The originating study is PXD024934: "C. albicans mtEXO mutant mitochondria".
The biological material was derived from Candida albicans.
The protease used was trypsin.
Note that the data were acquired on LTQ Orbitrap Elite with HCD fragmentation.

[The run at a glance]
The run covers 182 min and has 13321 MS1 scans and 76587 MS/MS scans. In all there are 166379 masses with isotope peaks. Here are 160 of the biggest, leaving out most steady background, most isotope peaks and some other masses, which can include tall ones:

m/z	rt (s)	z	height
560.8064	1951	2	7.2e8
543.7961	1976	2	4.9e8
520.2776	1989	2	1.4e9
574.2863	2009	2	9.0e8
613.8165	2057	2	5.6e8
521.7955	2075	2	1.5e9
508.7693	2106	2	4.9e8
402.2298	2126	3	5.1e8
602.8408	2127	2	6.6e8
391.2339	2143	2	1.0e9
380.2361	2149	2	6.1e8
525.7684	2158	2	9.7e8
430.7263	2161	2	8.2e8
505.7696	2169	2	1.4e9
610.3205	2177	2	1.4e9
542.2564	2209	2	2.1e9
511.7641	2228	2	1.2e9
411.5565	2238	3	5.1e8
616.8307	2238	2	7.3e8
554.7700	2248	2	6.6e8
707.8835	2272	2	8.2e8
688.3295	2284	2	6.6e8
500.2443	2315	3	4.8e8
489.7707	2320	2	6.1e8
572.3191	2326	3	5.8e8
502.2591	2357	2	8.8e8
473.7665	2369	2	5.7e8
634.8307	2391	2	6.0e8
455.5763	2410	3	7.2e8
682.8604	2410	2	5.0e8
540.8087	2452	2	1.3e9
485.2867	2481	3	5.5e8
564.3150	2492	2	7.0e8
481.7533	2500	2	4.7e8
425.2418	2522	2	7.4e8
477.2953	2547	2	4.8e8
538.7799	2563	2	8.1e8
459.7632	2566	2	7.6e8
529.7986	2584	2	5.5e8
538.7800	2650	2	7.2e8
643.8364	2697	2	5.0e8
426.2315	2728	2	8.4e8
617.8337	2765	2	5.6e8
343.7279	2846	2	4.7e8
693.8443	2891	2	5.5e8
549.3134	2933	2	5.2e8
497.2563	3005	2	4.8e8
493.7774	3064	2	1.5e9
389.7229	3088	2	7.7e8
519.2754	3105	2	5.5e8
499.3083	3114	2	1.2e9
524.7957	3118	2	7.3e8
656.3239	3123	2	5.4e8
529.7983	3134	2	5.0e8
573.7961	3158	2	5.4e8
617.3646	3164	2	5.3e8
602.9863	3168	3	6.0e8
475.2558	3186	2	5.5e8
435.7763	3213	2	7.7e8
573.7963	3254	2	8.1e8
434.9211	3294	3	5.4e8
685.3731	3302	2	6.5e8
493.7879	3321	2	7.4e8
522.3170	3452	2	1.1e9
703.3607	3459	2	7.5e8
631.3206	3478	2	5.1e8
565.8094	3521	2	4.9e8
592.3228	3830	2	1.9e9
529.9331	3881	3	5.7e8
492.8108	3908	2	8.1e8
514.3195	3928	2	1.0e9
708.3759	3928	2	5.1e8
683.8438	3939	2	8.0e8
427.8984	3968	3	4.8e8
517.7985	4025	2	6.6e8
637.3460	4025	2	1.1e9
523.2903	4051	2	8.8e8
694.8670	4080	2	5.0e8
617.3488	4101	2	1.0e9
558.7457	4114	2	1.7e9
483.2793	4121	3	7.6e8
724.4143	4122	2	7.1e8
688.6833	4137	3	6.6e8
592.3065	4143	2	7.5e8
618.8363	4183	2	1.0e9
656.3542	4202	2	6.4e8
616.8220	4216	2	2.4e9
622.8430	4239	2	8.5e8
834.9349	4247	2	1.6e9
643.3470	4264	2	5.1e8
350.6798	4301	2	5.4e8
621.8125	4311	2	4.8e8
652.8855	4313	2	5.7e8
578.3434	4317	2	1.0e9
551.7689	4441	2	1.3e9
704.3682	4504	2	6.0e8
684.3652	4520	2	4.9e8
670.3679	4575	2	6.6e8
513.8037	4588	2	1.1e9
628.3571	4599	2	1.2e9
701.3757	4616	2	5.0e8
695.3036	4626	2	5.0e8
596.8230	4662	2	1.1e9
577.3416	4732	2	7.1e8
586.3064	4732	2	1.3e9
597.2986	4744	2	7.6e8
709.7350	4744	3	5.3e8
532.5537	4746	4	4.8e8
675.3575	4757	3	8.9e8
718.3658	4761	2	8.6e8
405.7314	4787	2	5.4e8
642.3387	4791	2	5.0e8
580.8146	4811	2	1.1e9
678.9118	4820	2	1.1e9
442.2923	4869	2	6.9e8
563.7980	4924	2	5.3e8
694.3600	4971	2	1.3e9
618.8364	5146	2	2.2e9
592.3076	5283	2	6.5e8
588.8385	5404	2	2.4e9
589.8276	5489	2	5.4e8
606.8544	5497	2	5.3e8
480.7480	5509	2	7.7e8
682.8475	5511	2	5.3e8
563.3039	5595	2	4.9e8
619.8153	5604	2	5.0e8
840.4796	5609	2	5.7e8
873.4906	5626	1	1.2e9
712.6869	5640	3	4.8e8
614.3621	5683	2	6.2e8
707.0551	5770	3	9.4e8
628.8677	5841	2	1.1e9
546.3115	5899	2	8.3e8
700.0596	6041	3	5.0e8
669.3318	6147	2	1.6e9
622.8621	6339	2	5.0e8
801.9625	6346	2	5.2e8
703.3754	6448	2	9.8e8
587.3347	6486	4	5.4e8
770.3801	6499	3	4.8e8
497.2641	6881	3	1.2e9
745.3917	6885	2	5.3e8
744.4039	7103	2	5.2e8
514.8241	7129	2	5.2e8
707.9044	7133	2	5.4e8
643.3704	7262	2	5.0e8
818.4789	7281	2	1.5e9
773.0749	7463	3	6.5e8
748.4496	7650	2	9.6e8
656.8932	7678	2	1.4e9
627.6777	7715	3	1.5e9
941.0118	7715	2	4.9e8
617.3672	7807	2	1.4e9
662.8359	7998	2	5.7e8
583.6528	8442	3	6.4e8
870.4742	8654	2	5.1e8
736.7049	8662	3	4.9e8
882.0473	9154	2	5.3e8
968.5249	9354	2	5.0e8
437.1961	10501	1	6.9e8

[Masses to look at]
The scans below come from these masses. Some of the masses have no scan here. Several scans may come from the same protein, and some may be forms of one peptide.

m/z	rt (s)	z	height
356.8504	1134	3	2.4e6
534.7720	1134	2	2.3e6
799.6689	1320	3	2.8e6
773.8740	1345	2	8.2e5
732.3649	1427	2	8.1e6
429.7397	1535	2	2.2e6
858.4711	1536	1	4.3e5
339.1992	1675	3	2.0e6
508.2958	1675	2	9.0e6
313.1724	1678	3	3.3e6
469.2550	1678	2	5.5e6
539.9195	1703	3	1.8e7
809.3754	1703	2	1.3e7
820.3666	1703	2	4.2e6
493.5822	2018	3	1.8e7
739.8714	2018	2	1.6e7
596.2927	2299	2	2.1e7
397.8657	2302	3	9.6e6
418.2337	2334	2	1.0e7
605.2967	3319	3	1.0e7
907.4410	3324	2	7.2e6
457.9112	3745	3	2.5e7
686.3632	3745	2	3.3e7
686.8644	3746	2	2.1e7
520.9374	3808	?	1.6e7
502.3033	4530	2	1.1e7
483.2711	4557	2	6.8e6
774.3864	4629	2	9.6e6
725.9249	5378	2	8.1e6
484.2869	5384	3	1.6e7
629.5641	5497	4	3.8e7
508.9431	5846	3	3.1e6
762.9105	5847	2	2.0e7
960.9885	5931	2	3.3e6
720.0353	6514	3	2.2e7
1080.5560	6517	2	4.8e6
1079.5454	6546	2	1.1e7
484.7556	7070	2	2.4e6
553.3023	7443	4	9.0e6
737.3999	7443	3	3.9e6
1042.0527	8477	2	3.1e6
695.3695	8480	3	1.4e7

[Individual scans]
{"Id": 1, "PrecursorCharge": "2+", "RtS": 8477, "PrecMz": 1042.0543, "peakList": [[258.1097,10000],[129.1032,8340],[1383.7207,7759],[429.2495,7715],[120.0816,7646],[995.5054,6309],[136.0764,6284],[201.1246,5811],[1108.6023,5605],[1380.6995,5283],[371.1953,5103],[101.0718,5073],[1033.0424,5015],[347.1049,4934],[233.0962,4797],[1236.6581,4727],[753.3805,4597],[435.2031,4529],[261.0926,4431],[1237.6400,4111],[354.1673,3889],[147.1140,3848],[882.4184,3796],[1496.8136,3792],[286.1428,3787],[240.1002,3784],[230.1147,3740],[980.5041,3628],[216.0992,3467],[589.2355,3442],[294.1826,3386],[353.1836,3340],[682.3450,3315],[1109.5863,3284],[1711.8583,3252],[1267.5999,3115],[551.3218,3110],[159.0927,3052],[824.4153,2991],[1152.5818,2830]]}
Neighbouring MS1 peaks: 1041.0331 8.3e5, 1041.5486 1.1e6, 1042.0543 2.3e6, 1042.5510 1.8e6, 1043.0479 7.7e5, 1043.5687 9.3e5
Interpretation: QEISQLFQIIESDKEFK with an M+1 precursor
Match confidence: 98%
Interpreted peaks: b2 (258.1097); y1-H2O (129.1032); y11 (1383.7207); imm(F) (120.0816); y8 (995.5054); internal-IS (201.1246); y9 (1108.6023); b3 (371.1953); a1 (101.0718); prec-NH3²⁺ (1033.0424); y10 (1236.6581); y6 (753.3805); b3-NH3 (354.1673); y1 (147.1140); y7 (882.4184); y12 (1496.8136); b2-H2O (240.1002); a2 (230.1147); internal-SQ (216.0992); y2 (294.1826); b3-H2O (353.1836); b6-NH3 (682.3450); y4 (551.3218)

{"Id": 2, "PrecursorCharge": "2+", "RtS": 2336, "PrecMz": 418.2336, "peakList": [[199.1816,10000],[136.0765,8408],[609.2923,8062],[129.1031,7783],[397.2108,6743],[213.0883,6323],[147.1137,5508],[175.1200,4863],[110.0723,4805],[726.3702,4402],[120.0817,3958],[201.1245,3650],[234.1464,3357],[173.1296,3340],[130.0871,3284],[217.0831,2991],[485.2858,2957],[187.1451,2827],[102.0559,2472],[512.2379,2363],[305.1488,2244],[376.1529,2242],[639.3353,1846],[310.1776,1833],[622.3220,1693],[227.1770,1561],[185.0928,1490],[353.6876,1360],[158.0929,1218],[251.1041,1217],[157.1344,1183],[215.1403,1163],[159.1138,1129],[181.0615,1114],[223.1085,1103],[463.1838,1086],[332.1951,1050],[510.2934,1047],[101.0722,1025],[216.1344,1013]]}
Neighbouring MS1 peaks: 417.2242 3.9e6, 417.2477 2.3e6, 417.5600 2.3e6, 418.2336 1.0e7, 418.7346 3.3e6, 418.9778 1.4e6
Interpretation: ILPDYSK
Match confidence: 99%
Interpreted peaks: a2 (199.1816); imm(Y) (136.0765); y5 (609.2923); y1-H2O (129.1031); y3 (397.2108); internal-PD (213.0883); y1 (147.1137); y2 (234.1464); y1-NH3 (130.0871); y4 (512.2379); y5²⁺ (305.1488); internal-PDY (376.1529); b2 (227.1770); internal-PD-CO (185.0928); internal-YS (251.1041); internal-YS-CO (223.1085); internal-PDYS (463.1838); y2-H2O (216.1344)

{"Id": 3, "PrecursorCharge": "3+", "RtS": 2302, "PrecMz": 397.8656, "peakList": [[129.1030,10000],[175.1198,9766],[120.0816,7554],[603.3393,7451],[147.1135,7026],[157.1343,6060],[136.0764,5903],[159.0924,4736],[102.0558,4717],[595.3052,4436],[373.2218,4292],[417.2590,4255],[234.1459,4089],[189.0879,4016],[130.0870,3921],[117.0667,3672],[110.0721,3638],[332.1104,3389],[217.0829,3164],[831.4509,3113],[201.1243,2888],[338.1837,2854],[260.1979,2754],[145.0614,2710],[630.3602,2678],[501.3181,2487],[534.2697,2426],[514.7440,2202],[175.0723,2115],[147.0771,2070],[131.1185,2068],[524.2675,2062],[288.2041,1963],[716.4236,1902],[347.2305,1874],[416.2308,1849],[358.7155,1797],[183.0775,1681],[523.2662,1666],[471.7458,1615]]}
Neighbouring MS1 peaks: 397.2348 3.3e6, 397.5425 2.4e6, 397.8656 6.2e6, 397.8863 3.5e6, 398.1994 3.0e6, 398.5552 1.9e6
Interpretation: GSSEDIWNKR
Match confidence: 99%
Interpreted peaks: y1 (175.1198); y4 (603.3393); imm(W) (159.0924); imm(E) (102.0558); y3 (417.2590); a2 (117.0667); internal-SED (332.1104); y6 (831.4509); b2 (145.0614); y8²⁺ (524.2675); y5 (716.4236); y6²⁺ (416.2308); y5²⁺ (358.7155); y7-H2O²⁺ (471.7458)

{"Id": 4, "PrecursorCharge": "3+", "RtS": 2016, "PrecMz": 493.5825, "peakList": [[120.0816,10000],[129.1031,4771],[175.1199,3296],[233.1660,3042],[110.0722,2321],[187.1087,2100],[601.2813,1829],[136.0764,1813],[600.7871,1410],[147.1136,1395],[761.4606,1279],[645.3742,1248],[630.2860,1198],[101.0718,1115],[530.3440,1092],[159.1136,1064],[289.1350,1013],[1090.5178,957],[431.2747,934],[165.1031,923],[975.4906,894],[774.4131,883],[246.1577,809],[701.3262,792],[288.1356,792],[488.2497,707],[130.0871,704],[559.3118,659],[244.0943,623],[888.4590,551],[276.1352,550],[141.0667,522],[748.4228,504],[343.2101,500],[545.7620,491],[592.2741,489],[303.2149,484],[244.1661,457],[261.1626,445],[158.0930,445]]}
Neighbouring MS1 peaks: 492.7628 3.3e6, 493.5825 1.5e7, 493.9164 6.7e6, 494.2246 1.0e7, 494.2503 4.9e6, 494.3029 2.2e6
Interpretation: LFQDSNEDVQKR
Match confidence: 99%
Interpreted peaks: imm(F) (120.0816); y1 (175.1199); a2 (233.1660); y10-NH3²⁺ (601.2813); y10-H2O²⁺ (600.7871); y5 (645.3742); imm(Q) (101.0718); y4 (530.3440); y9 (1090.5178); y3 (431.2747); y8 (975.4906); y6 (774.4131); y8²⁺ (488.2497); internal-QD (244.0943); y7 (888.4590); internal-FQ (276.1352); y9²⁺ (545.7620); y2 (303.2149); b2 (261.1626); y1-NH3 (158.0930)

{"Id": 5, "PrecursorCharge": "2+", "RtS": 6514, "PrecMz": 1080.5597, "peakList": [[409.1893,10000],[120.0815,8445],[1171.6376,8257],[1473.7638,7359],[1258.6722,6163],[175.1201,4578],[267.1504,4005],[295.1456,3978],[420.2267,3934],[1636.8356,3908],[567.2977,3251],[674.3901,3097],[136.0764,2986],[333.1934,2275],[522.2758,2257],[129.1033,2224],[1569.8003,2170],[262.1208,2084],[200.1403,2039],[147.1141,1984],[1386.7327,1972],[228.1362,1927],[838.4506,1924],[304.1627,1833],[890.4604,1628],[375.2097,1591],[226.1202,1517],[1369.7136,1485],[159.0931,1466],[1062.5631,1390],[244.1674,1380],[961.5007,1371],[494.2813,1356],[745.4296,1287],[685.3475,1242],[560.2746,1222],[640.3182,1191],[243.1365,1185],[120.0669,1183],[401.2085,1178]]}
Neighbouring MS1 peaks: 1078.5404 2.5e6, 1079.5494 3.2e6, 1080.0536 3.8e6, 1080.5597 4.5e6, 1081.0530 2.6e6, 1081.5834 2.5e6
Interpretation: FFNLYSQSPLATDEELKR with an M+2 precursor
Match confidence: 90%
Interpreted peaks: b3 (409.1893); imm(F) (120.0815); y10 (1171.6376); y13 (1473.7638); y11 (1258.6722); y1 (175.1201); a2 (267.1504); b2 (295.1456); y14 (1636.8356); y5 (674.3901); imm(Y) (136.0764); b4 (522.2758); internal-FN (262.1208); internal-NL-CO (200.1403); y12 (1386.7327); internal-NL (228.1362); y7 (890.4604); y12-NH3 (1369.7136); y8 (961.5007); a4 (494.2813); internal-EL (243.1365); internal-LATD (401.2085)

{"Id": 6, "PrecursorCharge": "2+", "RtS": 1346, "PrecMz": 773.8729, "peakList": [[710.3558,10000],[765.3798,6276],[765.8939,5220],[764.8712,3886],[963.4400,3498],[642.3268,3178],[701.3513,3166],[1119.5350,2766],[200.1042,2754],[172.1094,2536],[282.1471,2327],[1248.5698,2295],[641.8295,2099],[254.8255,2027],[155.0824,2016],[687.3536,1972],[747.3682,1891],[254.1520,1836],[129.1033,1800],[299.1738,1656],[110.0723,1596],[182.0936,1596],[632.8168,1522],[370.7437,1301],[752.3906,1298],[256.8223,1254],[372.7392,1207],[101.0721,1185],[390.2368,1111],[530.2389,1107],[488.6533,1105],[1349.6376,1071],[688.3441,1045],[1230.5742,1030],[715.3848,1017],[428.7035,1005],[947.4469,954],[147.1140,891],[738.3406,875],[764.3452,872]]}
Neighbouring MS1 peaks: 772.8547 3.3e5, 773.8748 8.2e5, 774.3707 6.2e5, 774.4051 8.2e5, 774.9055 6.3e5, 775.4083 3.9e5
Interpretation: QAVEGVTDNQDKDK
Match confidence: 99%
Interpreted peaks: prec-H2O²⁺ 13C (765.3798); prec-H2O²⁺ (764.8712); y8 (963.4400); y10 (1119.5350); b2 (200.1042); a2 (172.1094); b3-NH3 (282.1471); y11 (1248.5698); y6 (747.3682); y1-H2O (129.1033); b3 (299.1738); b2-H2O (182.0936); a1 (101.0721); y3 (390.2368); y11-H2O (1230.5742); y1 (147.1140)

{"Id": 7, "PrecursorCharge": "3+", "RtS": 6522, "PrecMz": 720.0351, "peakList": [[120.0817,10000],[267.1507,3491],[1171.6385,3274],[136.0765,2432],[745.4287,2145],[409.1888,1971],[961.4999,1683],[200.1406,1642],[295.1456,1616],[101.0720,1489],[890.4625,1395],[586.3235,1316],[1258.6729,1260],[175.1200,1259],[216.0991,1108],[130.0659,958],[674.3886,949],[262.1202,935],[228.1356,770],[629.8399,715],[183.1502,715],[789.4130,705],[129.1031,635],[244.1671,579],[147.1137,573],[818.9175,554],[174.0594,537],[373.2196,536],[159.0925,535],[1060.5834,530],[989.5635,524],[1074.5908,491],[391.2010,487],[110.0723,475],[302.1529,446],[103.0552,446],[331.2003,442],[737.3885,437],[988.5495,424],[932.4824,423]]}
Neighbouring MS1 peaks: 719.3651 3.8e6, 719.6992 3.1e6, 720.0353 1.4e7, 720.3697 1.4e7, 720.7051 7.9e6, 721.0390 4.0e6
Interpretation: FFNLYSQSPLATDEELKR
Match confidence: 99%
Interpreted peaks: imm(F) (120.0817); a2 (267.1507); y10 (1171.6385); imm(Y) (136.0765); b3 (409.1888); y8 (961.4999); y3-NH3²⁺ (200.1406); b2 (295.1456); imm(Q) (101.0720); y7 (890.4625); y10²⁺ (586.3235); y11 (1258.6729); y1 (175.1200); internal-SQ (216.0991); y5 (674.3886); internal-FN (262.1202); internal-NL (228.1356); y11²⁺ (629.8399); y6 (789.4130); y14²⁺ (818.9175); y9 (1074.5908); internal-NLY (391.2010); y13²⁺ (737.3885); y16²⁺ (932.4824)

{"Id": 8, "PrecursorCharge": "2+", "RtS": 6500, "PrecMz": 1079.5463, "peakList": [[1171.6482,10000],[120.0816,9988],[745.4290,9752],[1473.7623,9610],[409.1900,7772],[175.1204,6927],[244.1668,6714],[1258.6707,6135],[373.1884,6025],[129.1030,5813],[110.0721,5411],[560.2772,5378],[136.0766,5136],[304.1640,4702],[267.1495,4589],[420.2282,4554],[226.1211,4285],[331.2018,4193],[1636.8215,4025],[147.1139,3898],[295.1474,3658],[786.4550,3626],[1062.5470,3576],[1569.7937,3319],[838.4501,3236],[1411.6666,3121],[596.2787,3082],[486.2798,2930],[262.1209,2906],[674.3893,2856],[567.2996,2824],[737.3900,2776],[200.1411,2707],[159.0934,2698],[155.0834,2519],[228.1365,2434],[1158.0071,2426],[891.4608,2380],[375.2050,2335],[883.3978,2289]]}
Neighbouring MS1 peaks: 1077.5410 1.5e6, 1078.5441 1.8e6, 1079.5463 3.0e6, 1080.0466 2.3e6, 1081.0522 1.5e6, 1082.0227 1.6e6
The same neutral mass as scan 7, in a different charge state and at about the same time. Recurring here: that scan's b2, b3, y1, y5, y10, y11 and y13²⁺.
Interpretation: FFNLYSQSPLATDEELKR
Match confidence: 90%
Interpreted peaks: y10 (1171.6482); imm(F) (120.0816); y13 (1473.7623); b3 (409.1900); y1 (175.1204); y11 (1258.6707); imm(Y) (136.0766); a2 (267.1495); y14 (1636.8215); b2 (295.1474); internal-FN (262.1209); y5 (674.3893); y13²⁺ (737.3900); internal-NL-CO (200.1411); internal-NL (228.1365); internal-FNL (375.2050); b7-NH3 (883.3978)

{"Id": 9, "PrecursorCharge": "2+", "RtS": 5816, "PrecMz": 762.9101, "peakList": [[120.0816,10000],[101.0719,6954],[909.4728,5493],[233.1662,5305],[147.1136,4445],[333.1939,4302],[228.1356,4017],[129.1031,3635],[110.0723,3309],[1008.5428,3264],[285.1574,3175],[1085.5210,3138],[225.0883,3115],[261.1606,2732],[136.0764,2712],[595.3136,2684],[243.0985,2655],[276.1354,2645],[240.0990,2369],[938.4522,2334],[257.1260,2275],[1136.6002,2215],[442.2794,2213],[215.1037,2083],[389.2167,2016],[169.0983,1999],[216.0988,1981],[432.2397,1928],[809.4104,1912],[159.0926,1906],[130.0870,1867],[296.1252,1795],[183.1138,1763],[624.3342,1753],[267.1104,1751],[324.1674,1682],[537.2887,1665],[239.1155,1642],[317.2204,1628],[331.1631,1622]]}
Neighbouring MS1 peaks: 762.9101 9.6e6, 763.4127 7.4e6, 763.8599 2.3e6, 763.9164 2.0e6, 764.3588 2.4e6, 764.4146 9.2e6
Interpretation: IFQQVSQVYDAVK
Match confidence: 99%
Interpreted peaks: imm(F) (120.0816); imm(Q) (101.0719); y8 (909.4728); a2 (233.1662); y1 (147.1136); y1-H2O (129.1031); y9 (1008.5428); b2 (261.1606); imm(Y) (136.0764); y5 (595.3136); y10 (1136.6002); b3 (389.2167); y1-NH3 (130.0870); y3 (317.2204)

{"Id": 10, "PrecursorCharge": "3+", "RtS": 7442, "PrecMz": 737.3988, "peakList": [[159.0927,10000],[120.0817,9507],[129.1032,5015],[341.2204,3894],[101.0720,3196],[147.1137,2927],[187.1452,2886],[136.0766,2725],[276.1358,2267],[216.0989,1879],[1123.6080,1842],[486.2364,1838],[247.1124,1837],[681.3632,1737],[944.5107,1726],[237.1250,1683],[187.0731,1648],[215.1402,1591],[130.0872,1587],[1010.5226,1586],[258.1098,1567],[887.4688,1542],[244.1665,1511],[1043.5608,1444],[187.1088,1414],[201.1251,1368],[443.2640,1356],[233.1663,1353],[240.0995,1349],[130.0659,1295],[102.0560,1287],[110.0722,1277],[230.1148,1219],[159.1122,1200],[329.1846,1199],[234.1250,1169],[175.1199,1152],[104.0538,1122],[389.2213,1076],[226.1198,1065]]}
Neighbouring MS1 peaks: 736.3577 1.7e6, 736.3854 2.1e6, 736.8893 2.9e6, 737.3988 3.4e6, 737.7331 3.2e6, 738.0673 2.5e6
Interpretation: QEISQLFQIIESDKEFKK
Match confidence: 60%
Lower-ranked matches: something else (prob. 40%)
Interpreted peaks: imm(F) (120.0817); y1-H2O (129.1032); a1 (101.0720); y1 (147.1137); y9 (1123.6080); b6-H2O (681.3632); y1-NH3 (130.0872); y8 (1010.5226); b2 (258.1098); b2-H2O (240.0995); imm(E) (102.0560); a2 (230.1148); internal-ISQ (329.1846); internal-QLF (389.2213)

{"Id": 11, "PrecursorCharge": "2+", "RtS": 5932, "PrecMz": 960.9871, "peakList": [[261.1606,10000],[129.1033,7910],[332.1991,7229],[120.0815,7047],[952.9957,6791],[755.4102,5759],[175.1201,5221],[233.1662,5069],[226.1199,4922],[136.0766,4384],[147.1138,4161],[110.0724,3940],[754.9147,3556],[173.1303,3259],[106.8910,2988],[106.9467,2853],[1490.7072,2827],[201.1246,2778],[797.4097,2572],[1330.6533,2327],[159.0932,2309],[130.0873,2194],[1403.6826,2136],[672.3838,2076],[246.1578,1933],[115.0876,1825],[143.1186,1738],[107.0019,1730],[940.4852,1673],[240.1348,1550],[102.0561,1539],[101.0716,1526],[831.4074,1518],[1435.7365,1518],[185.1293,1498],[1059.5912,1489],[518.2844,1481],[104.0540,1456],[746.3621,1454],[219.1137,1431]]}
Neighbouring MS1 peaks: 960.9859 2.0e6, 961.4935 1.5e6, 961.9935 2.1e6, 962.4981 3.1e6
Interpretation: IFAVSDNTLYHAAAWNK
Match confidence: 90%
Interpreted peaks: b2 (261.1606); y1-H2O (129.1033); b3 (332.1991); imm(F) (120.0815); a2 (233.1662); imm(Y) (136.0766); y1 (147.1138); imm(H) (110.0724); y13 (1490.7072); y7 (797.4097); imm(W) (159.0932); y1-NH3 (130.0873); internal-FA (219.1137)

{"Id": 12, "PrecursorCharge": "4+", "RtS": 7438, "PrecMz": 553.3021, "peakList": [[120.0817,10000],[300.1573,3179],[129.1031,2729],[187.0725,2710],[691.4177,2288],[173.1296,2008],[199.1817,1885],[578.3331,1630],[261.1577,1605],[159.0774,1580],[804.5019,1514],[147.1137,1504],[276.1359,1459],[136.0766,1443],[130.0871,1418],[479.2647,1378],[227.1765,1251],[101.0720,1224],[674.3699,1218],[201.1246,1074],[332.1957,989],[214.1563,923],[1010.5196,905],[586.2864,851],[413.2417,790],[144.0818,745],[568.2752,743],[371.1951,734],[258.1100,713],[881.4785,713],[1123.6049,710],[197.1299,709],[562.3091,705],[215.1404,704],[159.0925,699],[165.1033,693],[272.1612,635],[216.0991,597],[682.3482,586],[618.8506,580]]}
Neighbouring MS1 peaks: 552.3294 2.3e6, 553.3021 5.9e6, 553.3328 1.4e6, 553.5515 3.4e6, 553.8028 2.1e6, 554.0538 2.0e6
Interpretation: QEISQLFQIIESDKEFKK
Match confidence: 90%
Interpreted peaks: imm(F) (120.0817); y1-H2O (129.1031); y1 (147.1137); y1-NH3 (130.0871); a1 (101.0720); y11-NH3²⁺ (674.3699); y8 (1010.5196); b5 (586.2864); b5-H2O (568.2752); b3 (371.1951); b2 (258.1100); y7 (881.4785); y9 (1123.6049); y9²⁺ (562.3091); b6-NH3 (682.3482); y10²⁺ (618.8506)
Another precursor seems to contribute: DALLLVFANK, 2+, precursor 552.33. Ions: b2 (187.0725); y2 (261.1577); b3 (300.1573); y3 (332.1957); b4 (413.2417); y4 (479.2647); y5 (578.3331); y6 (691.4177); y7 (804.5019)

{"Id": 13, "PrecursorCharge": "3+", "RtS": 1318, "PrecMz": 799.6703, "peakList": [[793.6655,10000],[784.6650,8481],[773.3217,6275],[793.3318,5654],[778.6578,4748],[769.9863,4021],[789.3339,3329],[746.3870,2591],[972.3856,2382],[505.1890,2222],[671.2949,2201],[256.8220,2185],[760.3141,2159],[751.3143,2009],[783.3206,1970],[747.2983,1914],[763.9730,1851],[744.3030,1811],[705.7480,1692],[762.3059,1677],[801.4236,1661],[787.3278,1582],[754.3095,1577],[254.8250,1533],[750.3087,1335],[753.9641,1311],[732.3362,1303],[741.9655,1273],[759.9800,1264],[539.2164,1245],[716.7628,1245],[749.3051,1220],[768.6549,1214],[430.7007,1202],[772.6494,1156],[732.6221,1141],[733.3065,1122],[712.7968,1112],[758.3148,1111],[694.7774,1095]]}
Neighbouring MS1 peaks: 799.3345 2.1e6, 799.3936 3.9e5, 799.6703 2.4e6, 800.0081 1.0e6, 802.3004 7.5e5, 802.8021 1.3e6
Interpretation: no reliable match

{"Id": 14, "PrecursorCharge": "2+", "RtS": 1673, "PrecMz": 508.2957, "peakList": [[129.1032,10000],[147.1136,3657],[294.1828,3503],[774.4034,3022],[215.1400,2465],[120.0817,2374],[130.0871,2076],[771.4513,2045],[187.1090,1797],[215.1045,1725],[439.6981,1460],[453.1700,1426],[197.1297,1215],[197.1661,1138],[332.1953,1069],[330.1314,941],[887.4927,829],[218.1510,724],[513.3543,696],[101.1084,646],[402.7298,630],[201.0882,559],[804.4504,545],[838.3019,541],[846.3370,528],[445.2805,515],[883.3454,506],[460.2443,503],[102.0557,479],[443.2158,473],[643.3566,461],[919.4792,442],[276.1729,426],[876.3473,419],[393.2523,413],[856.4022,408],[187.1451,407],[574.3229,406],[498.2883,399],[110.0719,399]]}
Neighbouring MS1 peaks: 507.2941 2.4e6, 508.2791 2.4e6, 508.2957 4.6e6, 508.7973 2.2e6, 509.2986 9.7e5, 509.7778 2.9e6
Interpretation: KIAEEINAK
Match confidence: 99%
Interpreted peaks: y1-H2O (129.1032); y1 (147.1136); y7 (774.4034); y1-NH3 (130.0871); y3 (332.1953); internal-AEE (330.1314); y8 (887.4927); y2 (218.1510); a1 (101.1084); y4 (445.2805); imm(E) (102.0557); internal-IAEE (443.2158); y5 (574.3229)

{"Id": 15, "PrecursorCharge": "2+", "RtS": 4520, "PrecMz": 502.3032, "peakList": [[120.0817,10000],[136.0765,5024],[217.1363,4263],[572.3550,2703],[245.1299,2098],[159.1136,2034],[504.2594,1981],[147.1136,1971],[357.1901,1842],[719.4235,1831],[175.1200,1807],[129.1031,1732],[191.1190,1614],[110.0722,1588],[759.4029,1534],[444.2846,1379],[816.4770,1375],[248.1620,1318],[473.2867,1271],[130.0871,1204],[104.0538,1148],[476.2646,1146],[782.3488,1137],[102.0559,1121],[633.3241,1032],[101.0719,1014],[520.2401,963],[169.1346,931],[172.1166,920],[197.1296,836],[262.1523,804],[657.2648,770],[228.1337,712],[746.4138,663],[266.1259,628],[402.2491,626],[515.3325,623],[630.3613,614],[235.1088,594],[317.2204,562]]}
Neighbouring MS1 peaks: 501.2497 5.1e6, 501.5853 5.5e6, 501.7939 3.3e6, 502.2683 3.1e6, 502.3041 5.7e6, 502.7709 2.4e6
Interpretation: FAQLNIAVK
Match confidence: 90%
Interpreted peaks: imm(F) (120.0817); y1 (147.1136); y1-H2O (129.1031); a2 (191.1190); y1-NH3 (130.0871); imm(Q) (101.0719); y3 (317.2204)
Another precursor seems to contribute: MLEDIINR, 2+, precursor 502.27. Ions: y1 (175.1200); b2 (245.1299); y3 (402.2491); y4 (515.3325); y5 (630.3613); y6 (759.4029)

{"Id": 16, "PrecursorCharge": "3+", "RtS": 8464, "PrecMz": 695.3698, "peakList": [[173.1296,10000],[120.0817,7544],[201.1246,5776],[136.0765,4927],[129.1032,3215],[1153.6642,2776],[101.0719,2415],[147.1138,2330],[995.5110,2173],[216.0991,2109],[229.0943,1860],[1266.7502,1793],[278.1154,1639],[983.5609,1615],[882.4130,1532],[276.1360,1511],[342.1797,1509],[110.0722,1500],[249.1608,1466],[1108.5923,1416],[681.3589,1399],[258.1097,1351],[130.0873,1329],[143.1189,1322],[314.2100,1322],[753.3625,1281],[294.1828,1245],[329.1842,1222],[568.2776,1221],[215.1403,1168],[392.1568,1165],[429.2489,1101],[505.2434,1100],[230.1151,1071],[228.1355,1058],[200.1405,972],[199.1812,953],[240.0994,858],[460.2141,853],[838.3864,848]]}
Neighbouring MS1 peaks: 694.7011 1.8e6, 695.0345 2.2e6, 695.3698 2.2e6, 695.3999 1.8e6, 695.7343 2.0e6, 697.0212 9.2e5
Interpretation: QEISQLFQIIESDKEFK with an M+2 precursor
Match confidence: 90%
Interpreted peaks: imm(F) (120.0817); y1-H2O (129.1032); a1 (101.0719); y1 (147.1138); y8 (995.5110); y9 (1108.5923); b6-H2O (681.3589); b2 (258.1097); y1-NH3 (130.0873); y2 (294.1828); internal-ISQ (329.1842); b5-H2O (568.2776); a2 (230.1151); b2-H2O (240.0994)

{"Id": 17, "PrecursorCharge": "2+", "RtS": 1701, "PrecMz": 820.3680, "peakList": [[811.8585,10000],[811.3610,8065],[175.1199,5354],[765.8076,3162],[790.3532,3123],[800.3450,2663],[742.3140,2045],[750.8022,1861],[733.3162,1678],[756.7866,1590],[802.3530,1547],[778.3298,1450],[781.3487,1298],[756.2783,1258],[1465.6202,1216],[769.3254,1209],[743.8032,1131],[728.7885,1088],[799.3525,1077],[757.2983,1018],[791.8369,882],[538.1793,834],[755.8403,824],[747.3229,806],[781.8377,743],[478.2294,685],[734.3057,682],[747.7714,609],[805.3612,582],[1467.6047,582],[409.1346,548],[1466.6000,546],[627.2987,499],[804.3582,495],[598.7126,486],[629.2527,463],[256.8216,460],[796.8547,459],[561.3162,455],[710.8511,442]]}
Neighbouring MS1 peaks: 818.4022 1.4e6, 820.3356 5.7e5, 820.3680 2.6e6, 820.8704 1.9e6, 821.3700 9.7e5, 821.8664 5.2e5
Interpretation: unidentified

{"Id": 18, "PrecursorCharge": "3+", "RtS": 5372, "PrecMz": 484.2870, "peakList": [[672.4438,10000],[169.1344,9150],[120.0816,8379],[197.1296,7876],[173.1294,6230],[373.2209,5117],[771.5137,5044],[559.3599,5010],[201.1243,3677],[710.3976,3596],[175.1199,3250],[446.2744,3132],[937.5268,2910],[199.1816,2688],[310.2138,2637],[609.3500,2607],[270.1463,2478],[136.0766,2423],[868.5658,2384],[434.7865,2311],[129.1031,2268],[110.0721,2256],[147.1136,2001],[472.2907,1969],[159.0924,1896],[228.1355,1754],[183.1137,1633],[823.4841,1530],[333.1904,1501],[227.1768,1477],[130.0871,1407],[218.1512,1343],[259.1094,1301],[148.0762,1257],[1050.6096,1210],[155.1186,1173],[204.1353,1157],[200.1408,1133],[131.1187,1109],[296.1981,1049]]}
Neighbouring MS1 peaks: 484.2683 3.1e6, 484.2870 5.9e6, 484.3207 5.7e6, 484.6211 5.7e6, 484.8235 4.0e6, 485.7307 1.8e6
Interpretation: LSSLLNLTHVPTR
Match confidence: 99%
Interpreted peaks: a2 (173.1294); y3 (373.2209); b2 (201.1243); y6 (710.3976); y1 (175.1199); y8 (937.5268); y5 (609.3500); b3-H2O (270.1463); imm(H) (110.0721); y4 (472.2907); y4-NH3²⁺ (228.1355); b2-H2O (183.1137); y7 (823.4841); y9 (1050.6096)
Another precursor seems to contribute: VPVLLLSAR, 2+, precursor 484.32. Ions: b2 (197.1296); b3 (296.1981); y3 (333.1904); y4 (446.2744); y5 (559.3599); y6 (672.4438); y7 (771.5137); y8 (868.5658)

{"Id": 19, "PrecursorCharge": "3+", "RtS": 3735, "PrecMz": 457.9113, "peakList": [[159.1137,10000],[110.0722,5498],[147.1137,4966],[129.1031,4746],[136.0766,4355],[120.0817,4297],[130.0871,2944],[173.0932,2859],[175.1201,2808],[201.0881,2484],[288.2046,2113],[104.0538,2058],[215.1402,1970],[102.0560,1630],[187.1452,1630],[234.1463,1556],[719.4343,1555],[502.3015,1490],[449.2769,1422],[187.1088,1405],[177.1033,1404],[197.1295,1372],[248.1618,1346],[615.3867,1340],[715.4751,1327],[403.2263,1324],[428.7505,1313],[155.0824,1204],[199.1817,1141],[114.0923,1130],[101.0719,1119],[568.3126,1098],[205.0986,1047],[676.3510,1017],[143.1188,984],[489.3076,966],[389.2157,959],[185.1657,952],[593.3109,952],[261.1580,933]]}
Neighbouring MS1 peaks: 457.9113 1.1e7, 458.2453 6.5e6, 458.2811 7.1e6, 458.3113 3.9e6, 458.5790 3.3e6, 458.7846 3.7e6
Interpretation: SVDDVHSLITASK
Match confidence: 90%
Interpreted peaks: a2 (159.1137); imm(H) (110.0722); y1 (147.1137); y1-H2O (129.1031); y1-NH3 (130.0871); y2 (234.1463); y7 (719.4343); b2 (187.1088); y8²⁺ (428.7505); y11²⁺ (593.3109)

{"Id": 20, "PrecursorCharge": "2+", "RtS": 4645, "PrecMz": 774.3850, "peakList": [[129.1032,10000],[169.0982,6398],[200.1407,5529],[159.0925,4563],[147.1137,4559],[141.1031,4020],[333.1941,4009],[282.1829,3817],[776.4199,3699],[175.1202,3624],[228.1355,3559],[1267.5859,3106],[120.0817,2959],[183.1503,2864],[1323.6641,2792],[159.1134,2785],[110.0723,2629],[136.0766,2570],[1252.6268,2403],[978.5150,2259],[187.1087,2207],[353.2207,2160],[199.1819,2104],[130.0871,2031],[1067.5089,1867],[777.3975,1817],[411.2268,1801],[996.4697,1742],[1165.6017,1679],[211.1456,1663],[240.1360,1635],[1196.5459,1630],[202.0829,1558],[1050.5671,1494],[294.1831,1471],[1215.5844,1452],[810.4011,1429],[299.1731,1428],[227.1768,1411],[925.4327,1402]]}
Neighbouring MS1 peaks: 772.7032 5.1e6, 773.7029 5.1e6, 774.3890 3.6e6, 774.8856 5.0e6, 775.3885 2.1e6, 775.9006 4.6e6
Interpretation: [Acetyl]-SKDDKDLEEIWK
Match confidence: 60%
Lower-ranked matches: something else (prob. 40%)
Interpreted peaks: y1-H2O (129.1032); imm(W) (159.0925); y1 (147.1137); y2 (333.1941); y1-NH3 (130.0871); b2-H2O (240.1360); b10 (1215.5844)
Another precursor seems to contribute: APIAEAADSVNSEFK, 2+, precursor 774.89. Ions: b2 (169.0982); b3 (282.1829); y2 (294.1831); b4 (353.2207); y7 (810.4011); y9 (996.4697); y11 (1196.5459); y12 (1267.5859)

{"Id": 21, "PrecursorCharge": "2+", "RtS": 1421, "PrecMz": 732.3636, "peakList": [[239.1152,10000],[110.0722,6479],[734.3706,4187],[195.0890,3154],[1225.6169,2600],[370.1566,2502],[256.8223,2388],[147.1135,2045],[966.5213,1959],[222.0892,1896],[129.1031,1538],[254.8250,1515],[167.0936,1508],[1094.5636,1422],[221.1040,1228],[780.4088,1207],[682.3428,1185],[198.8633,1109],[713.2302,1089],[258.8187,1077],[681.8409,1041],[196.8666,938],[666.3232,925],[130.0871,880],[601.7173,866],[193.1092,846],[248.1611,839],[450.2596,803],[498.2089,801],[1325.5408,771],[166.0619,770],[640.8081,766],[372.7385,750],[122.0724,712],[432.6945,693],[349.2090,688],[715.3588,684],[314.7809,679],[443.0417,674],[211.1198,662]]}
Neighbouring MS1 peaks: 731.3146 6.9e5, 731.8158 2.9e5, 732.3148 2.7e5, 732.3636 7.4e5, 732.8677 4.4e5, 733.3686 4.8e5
Interpretation: THMQSVTTQTTTK
Match confidence: 99%
Interpreted peaks: b2 (239.1152); imm(H) (110.0722); y11 (1225.6169); b3 (370.1566); y1 (147.1135); y9 (966.5213); y1-H2O (129.1031); y10 (1094.5636); b2-H2O (221.1040); y7 (780.4088); y12²⁺ 13C (682.3428); y12²⁺ (681.8409); y1-NH3 (130.0871); y2 (248.1611); y4 (450.2596); b4 (498.2089); y3 (349.2090); a2 (211.1198)

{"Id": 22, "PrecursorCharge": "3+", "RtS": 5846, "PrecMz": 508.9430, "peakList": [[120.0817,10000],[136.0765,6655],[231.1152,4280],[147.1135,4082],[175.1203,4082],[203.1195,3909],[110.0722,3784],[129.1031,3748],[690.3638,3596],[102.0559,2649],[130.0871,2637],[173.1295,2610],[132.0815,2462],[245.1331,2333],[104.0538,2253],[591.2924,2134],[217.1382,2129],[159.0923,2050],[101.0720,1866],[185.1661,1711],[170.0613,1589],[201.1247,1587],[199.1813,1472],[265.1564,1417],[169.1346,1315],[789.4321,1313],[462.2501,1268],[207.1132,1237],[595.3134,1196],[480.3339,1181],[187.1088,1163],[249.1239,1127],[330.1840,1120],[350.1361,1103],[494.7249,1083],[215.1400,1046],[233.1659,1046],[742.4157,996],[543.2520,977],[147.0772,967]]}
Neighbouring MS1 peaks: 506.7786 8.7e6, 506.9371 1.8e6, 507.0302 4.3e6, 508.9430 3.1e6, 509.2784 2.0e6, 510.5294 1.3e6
Interpretation: IFQQVSQVYDAVK
Match confidence: 60%
Lower-ranked matches: something else (prob. 40%)
Interpreted peaks: imm(F) (120.0817); imm(Y) (136.0765); y1 (147.1135); y1-H2O (129.1031); y1-NH3 (130.0871); imm(Q) (101.0720); y5 (595.3134); internal-YDA (350.1361); a2 (233.1659)

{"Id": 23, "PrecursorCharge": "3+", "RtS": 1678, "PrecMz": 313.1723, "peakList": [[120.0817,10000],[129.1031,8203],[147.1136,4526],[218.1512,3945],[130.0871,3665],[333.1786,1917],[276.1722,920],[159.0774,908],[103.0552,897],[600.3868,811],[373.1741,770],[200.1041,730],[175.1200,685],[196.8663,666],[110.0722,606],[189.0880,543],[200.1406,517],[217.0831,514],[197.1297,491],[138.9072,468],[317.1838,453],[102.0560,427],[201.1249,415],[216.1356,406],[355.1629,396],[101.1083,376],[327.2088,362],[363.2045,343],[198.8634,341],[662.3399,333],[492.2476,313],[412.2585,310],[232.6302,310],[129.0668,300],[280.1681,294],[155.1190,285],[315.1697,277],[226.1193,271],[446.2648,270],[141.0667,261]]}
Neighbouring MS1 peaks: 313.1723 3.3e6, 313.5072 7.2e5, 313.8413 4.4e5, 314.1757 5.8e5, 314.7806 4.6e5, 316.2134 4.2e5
Interpretation: FKSEIDAK
Match confidence: 99%
Interpreted peaks: imm(F) (120.0817); y1-H2O (129.1031); y1 (147.1136); y2 (218.1512); y1-NH3 (130.0871); y3 (333.1786); b2 (276.1722); internal-SE-CO (189.0880); y2-H2O (200.1406); internal-SE (217.0831); imm(E) (102.0560); y2-NH3 (201.1249); internal-KS (216.1356); imm(K) (101.1083); b3 (363.2045); y6 (662.3399); b4 (492.2476); y3-H2O (315.1697); y4 (446.2648)

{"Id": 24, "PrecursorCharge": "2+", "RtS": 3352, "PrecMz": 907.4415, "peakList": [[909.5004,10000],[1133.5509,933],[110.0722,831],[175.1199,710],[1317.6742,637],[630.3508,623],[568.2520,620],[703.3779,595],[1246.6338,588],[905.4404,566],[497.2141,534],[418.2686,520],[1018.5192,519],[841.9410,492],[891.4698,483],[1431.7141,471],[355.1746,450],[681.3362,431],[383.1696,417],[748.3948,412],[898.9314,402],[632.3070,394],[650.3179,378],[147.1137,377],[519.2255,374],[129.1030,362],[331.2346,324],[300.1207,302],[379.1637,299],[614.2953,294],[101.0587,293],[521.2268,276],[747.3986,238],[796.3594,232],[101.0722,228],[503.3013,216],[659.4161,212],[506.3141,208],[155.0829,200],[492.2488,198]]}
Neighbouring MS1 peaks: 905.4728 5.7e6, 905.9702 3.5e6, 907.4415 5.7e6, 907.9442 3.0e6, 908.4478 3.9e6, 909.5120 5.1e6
Interpretation: TSGHNAIDLSDAETVQR
Match confidence: 99%
Interpreted peaks: y10 (1133.5509); imm(H) (110.0722); y1 (175.1199); y12 (1317.6742); b6 (568.2520); y6 (703.3779); y11 (1246.6338); y8 (905.4404); b5 (497.2141); y9 (1018.5192); y13 (1431.7141); a4 (355.1746); b7 (681.3362); b4 (383.1696); prec-NH3²⁺ (898.9314); b8 (796.3594); imm(Q) (101.0722); y4 (503.3013)

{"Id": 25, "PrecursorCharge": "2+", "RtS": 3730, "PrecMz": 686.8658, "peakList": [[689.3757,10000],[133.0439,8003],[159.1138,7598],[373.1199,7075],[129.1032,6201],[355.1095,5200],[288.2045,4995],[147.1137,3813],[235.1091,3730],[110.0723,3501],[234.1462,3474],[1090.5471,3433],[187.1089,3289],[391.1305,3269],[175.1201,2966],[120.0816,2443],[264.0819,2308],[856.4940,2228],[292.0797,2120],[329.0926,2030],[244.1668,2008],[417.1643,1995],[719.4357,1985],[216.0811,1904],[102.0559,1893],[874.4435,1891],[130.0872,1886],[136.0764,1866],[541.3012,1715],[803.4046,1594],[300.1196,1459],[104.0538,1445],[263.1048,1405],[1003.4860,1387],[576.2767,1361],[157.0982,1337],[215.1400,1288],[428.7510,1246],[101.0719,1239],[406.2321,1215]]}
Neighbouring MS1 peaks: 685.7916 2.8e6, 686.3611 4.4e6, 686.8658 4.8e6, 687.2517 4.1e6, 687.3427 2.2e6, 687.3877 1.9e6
Interpretation: SVDDVHSLITASK with an M+1 precursor
Match confidence: 99%
Interpreted peaks: a2 (159.1138); y1-H2O (129.1032); y1 (147.1137); imm(H) (110.0723); y2 (234.1462); b2 (187.1089); y8 (856.4940); b4 (417.1643); y7 (719.4357); y1-NH3 (130.0872); y8²⁺ (428.7510); y4 (406.2321)

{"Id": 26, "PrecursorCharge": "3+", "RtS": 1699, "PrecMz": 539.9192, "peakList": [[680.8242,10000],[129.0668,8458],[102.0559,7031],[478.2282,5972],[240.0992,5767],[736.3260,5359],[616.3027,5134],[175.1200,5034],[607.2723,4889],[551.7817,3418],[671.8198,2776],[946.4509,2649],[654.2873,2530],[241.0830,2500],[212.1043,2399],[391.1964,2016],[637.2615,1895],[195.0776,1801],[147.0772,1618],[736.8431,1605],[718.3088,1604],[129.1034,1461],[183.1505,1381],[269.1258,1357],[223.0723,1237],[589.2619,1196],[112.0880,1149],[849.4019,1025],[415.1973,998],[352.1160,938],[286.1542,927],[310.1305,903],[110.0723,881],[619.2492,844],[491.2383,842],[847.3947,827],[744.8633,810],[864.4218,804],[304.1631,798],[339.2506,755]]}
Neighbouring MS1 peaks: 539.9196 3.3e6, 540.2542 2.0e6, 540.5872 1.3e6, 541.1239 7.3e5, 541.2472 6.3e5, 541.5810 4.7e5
Interpretation: EQEERPLEESSER
Match confidence: 99%
Interpreted peaks: y11²⁺ (680.8242); a1 (102.0559); y4 (478.2282); b2-H2O (240.0992); y10²⁺ (616.3027); y1 (175.1200); y5 (607.2723); y9²⁺ (551.7817); y11-H2O²⁺ (671.8198); y8 (946.4509); b5-H2O (654.2873); b2-NH3 (241.0830); y3 (391.1964); y6-H2O (718.3088); y5-H2O (589.2619); imm(R-NH3) (112.0880); y7 (849.4019); internal-EER (415.1973); y2-H2O (286.1542); b7-H2O (864.4218); y2 (304.1631)

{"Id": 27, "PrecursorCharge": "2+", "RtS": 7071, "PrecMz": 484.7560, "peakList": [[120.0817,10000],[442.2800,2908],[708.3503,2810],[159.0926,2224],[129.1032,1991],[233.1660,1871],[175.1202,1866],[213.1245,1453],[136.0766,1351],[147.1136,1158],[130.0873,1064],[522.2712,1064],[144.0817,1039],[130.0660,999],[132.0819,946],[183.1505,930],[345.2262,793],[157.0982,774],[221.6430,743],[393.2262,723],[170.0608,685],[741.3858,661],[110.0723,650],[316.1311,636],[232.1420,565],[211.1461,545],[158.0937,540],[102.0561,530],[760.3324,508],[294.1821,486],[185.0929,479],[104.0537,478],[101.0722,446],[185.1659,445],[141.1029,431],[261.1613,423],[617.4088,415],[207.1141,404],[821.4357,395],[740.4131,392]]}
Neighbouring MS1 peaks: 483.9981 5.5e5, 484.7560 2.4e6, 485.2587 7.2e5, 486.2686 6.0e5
Interpretation: FLWEAFR
Match confidence: 99%
Interpreted peaks: imm(F) (120.0817); y5 (708.3503); imm(W) (159.0926); a2 (233.1660); y1 (175.1202); y4 (522.2712); y3 (393.2262); internal-WE (316.1311); y1-NH3 (158.0937); imm(E) (102.0561); b2 (261.1613); y6 (821.4357)

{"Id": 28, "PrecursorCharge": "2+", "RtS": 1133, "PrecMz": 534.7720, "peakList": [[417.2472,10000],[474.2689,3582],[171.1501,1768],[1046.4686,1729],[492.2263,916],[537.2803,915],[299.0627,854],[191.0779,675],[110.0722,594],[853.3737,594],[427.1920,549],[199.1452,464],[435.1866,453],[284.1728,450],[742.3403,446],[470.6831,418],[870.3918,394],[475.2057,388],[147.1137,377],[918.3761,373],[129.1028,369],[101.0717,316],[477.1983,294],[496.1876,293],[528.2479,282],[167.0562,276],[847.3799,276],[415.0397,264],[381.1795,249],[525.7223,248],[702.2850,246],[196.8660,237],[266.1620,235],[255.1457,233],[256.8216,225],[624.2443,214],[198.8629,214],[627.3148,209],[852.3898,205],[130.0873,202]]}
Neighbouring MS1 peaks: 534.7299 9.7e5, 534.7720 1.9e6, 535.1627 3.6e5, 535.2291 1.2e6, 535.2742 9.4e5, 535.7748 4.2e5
Interpretation: VVQDVDEHK
Match confidence: 99%
Interpreted peaks: a2 (171.1501); imm(H) (110.0722); y7-NH3 (853.3737); y7-NH3²⁺ (427.1920); b2 (199.1452); y2 (284.1728); y6 (742.3403); y7 (870.3918); y1 (147.1137); y1-H2O (129.1028); imm(Q) (101.0717); y4 (528.2479); y2-H2O (266.1620); y5 (627.3148); y7-H2O (852.3898); y1-NH3 (130.0873)

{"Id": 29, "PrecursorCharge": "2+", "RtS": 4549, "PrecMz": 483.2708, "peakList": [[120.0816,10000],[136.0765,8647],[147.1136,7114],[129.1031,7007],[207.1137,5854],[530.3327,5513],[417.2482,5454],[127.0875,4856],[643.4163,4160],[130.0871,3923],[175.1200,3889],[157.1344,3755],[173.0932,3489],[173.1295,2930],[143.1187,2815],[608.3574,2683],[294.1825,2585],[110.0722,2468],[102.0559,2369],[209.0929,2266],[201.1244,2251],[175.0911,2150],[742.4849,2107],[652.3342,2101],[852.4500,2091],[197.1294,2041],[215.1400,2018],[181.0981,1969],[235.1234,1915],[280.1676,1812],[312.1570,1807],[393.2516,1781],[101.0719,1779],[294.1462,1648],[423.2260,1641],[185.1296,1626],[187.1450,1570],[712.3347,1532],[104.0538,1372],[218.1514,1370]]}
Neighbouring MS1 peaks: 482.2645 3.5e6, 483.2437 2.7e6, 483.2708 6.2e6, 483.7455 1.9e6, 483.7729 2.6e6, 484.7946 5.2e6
Interpretation: LSLTQFEK
Match confidence: 98%
Interpreted peaks: imm(F) (120.0816); y1 (147.1136); y1-H2O (129.1031); y1-NH3 (130.0871); a2 (173.1295); imm(E) (102.0559); b2 (201.1244); y5 (652.3342); y7 (852.4500); imm(Q) (101.0719); y3 (423.2260)

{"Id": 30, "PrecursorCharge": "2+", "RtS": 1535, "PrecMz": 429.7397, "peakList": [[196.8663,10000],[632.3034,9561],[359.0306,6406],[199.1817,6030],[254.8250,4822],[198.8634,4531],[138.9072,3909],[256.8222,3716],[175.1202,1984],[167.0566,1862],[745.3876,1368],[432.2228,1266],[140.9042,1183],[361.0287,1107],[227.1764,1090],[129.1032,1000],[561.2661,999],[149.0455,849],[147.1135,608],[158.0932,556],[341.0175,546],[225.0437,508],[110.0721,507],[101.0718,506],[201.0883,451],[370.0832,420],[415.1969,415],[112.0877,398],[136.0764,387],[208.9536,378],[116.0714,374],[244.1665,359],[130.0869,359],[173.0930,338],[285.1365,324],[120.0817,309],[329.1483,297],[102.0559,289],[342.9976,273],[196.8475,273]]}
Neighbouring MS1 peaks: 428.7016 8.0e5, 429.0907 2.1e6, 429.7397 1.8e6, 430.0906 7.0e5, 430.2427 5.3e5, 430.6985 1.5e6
Interpretation: LIAEQER
Match confidence: 99%
Interpreted peaks: y5 (632.3034); a2 (199.1817); y1 (175.1202); y6 (745.3876); y3 (432.2228); b2 (227.1764); y4 (561.2661); y1-NH3 (158.0932); imm(Q) (101.0718); y3-NH3 (415.1969); imm(R-NH3) (112.0877); internal-AEQ (329.1483); imm(E) (102.0559)

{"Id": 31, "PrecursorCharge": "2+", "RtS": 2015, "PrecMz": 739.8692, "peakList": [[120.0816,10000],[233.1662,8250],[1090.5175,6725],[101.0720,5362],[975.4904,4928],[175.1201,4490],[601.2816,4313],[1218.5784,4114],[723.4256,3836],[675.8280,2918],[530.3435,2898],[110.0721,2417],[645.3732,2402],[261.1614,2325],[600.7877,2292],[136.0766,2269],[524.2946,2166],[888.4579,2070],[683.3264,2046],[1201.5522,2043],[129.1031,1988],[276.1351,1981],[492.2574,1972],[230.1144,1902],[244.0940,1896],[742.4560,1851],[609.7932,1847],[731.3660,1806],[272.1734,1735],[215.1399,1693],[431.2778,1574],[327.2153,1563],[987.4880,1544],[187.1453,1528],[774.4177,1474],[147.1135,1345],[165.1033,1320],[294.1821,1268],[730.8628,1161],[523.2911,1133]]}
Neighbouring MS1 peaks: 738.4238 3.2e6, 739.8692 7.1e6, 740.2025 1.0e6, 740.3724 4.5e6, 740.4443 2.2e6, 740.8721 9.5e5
The same neutral mass as scan 4, in a different charge state and at about the same time. Shared peaks include that scan's y1, y3, y4, y5, y6, y7, y8 and y9.
Interpretation: LFQDSNEDVQKR
Match confidence: 99%
Interpreted peaks: imm(F) (120.0816); a2 (233.1662); y9 (1090.5175); imm(Q) (101.0720); y8 (975.4904); y1 (175.1201); y10-NH3²⁺ (601.2816); y10 (1218.5784); y4 (530.3435); y5 (645.3732); b2 (261.1614); y10-H2O²⁺ (600.7877); y7 (888.4579); y11²⁺ (683.3264); y10-NH3 (1201.5522); internal-FQ (276.1351); internal-QD (244.0940); y10²⁺ (609.7932); prec-H2O²⁺ 13C (731.3660); y3 (431.2778); y6 (774.4177); prec-H2O²⁺ (730.8628)

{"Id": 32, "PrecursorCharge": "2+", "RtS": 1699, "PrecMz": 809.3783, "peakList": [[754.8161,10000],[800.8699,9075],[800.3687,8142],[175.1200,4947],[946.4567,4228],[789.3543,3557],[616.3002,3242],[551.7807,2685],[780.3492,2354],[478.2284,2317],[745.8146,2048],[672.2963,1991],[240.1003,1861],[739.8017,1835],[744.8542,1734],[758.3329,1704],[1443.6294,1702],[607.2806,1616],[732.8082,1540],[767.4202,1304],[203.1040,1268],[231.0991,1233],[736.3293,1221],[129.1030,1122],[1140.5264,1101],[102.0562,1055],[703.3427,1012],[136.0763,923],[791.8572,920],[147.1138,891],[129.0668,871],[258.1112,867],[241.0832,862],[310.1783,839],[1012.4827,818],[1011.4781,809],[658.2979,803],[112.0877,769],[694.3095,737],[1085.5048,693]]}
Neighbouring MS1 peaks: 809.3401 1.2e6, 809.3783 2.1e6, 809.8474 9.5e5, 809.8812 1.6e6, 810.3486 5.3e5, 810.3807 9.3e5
Same neutral mass as scan 26, in a different charge state and at about the same time. Shared peaks include that scan's y1, y4, y8, y9²⁺ and y10²⁺.
Interpretation: EQEERPLEESSER
Match confidence: 99%
Interpreted peaks: prec-NH3²⁺ (800.8699); prec-H2O²⁺ (800.3687); y1 (175.1200); y8 (946.4567); y10²⁺ (616.3002); y9²⁺ (551.7807); y4 (478.2284); b5 (672.2963); b2-H2O (240.1003); y12²⁺ (744.8542); b12 (1443.6294); b9 (1140.5264); a1 (102.0562); b2 (258.1112); b2-NH3 (241.0832); b8 13C (1012.4827); b8 (1011.4781); imm(R-NH3) (112.0877)

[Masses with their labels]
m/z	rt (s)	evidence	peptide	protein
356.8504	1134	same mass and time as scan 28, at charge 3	VVQDVDEHK	RPG1A
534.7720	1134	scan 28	VVQDVDEHK	RPG1A
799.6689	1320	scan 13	unknown	-
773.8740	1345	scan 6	QAVEGVTDNQDKDK	SGT1
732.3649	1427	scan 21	THMQSVTTQTTTK	RPG1A
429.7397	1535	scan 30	LIAEQER	RPG1A
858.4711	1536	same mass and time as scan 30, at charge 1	LIAEQER	RPG1A
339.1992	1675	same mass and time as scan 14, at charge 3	KIAEEINAK	RPG1A
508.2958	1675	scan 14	KIAEEINAK	RPG1A
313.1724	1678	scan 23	FKSEIDAK	RPG1A
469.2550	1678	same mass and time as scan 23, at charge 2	FKSEIDAK	RPG1A
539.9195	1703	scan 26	EQEERPLEESSER	Early meiotic induction protein 1 (Q59ZI6)
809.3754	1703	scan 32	EQEERPLEESSER	Early meiotic induction protein 1 (Q59ZI6)
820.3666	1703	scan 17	unknown	-
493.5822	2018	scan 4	LFQDSNEDVQKR	Early meiotic induction protein 1 (Q59ZI6)
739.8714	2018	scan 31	LFQDSNEDVQKR	Early meiotic induction protein 1 (Q59ZI6)
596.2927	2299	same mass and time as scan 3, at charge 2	GSSEDIWNKR	Early meiotic induction protein 1 (Q59ZI6)
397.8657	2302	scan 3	GSSEDIWNKR	Early meiotic induction protein 1 (Q59ZI6)
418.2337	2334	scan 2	ILPDYSK	RPG1A
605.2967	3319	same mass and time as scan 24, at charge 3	TSGHNAIDLSDAETVQR	RPG1A
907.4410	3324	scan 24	TSGHNAIDLSDAETVQR	RPG1A
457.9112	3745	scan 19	SVDDVHSLITASK	RPG1A
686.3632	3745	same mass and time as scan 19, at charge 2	SVDDVHSLITASK	RPG1A
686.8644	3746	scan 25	SVDDVHSLITASK with an M+1 precursor	RPG1A
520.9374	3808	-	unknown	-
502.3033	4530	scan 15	FAQLNIAVK	RPG1A
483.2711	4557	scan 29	LSLTQFEK	SGT1
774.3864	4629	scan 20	[Acetyl]-SKDDKDLEEIWK (uncertain)	Early meiotic induction protein 1 (Q59ZI6), if the peptide is right
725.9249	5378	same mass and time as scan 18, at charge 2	LSSLLNLTHVPTR	RPG1A
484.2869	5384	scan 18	LSSLLNLTHVPTR	RPG1A
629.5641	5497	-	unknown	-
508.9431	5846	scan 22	IFQQVSQVYDAVK (uncertain)	RPG1A, if the peptide is right
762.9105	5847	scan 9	IFQQVSQVYDAVK	RPG1A
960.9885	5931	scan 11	IFAVSDNTLYHAAAWNK	RPG1A
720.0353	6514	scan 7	FFNLYSQSPLATDEELKR	RPG1A
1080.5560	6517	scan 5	FFNLYSQSPLATDEELKR with an M+2 precursor	RPG1A
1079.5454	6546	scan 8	FFNLYSQSPLATDEELKR	RPG1A
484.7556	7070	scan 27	FLWEAFR	RPG1A
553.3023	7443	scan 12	QEISQLFQIIESDKEFKK	RPG1A
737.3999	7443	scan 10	QEISQLFQIIESDKEFKK (uncertain)	RPG1A, if the peptide is right
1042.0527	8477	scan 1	QEISQLFQIIESDKEFK with an M+1 precursor	RPG1A
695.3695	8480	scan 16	QEISQLFQIIESDKEFK with an M+2 precursor	RPG1A

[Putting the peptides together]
- Scans 1, 2, 5, 7, 8, 9, 11, 12, 14, 15, 16, 18, 19, 21, 23, 24, 25, 27, 28 and 30: 16 peptides of Eukaryotic translation initiation factor 3 subunit A (RPG1A, Q59PL9). These scans cover residues 189-195, 240-269, 275-283, 293-305, 323-357, 373-381, 387-399, 438-455, 468-480, 662-668, 688-696 and 798-812 of its 930 residues. Scans 10 and 22 may belong here too.
- Scans 3, 4, 26, 31 and 32: 3 peptides of Early meiotic induction protein 1 (CAALFM_C205020WA, Q59ZI6). These scans cover residues 14-25, 95-107 and 130-139 of its 149 residues. Scan 20 may belong here too.
- Scans 6 and 29: 2 peptides of Co-chaperone (SGT1, A0A1D8PIG5). These scans cover residues 95-102 and 308-321 of its 413 residues.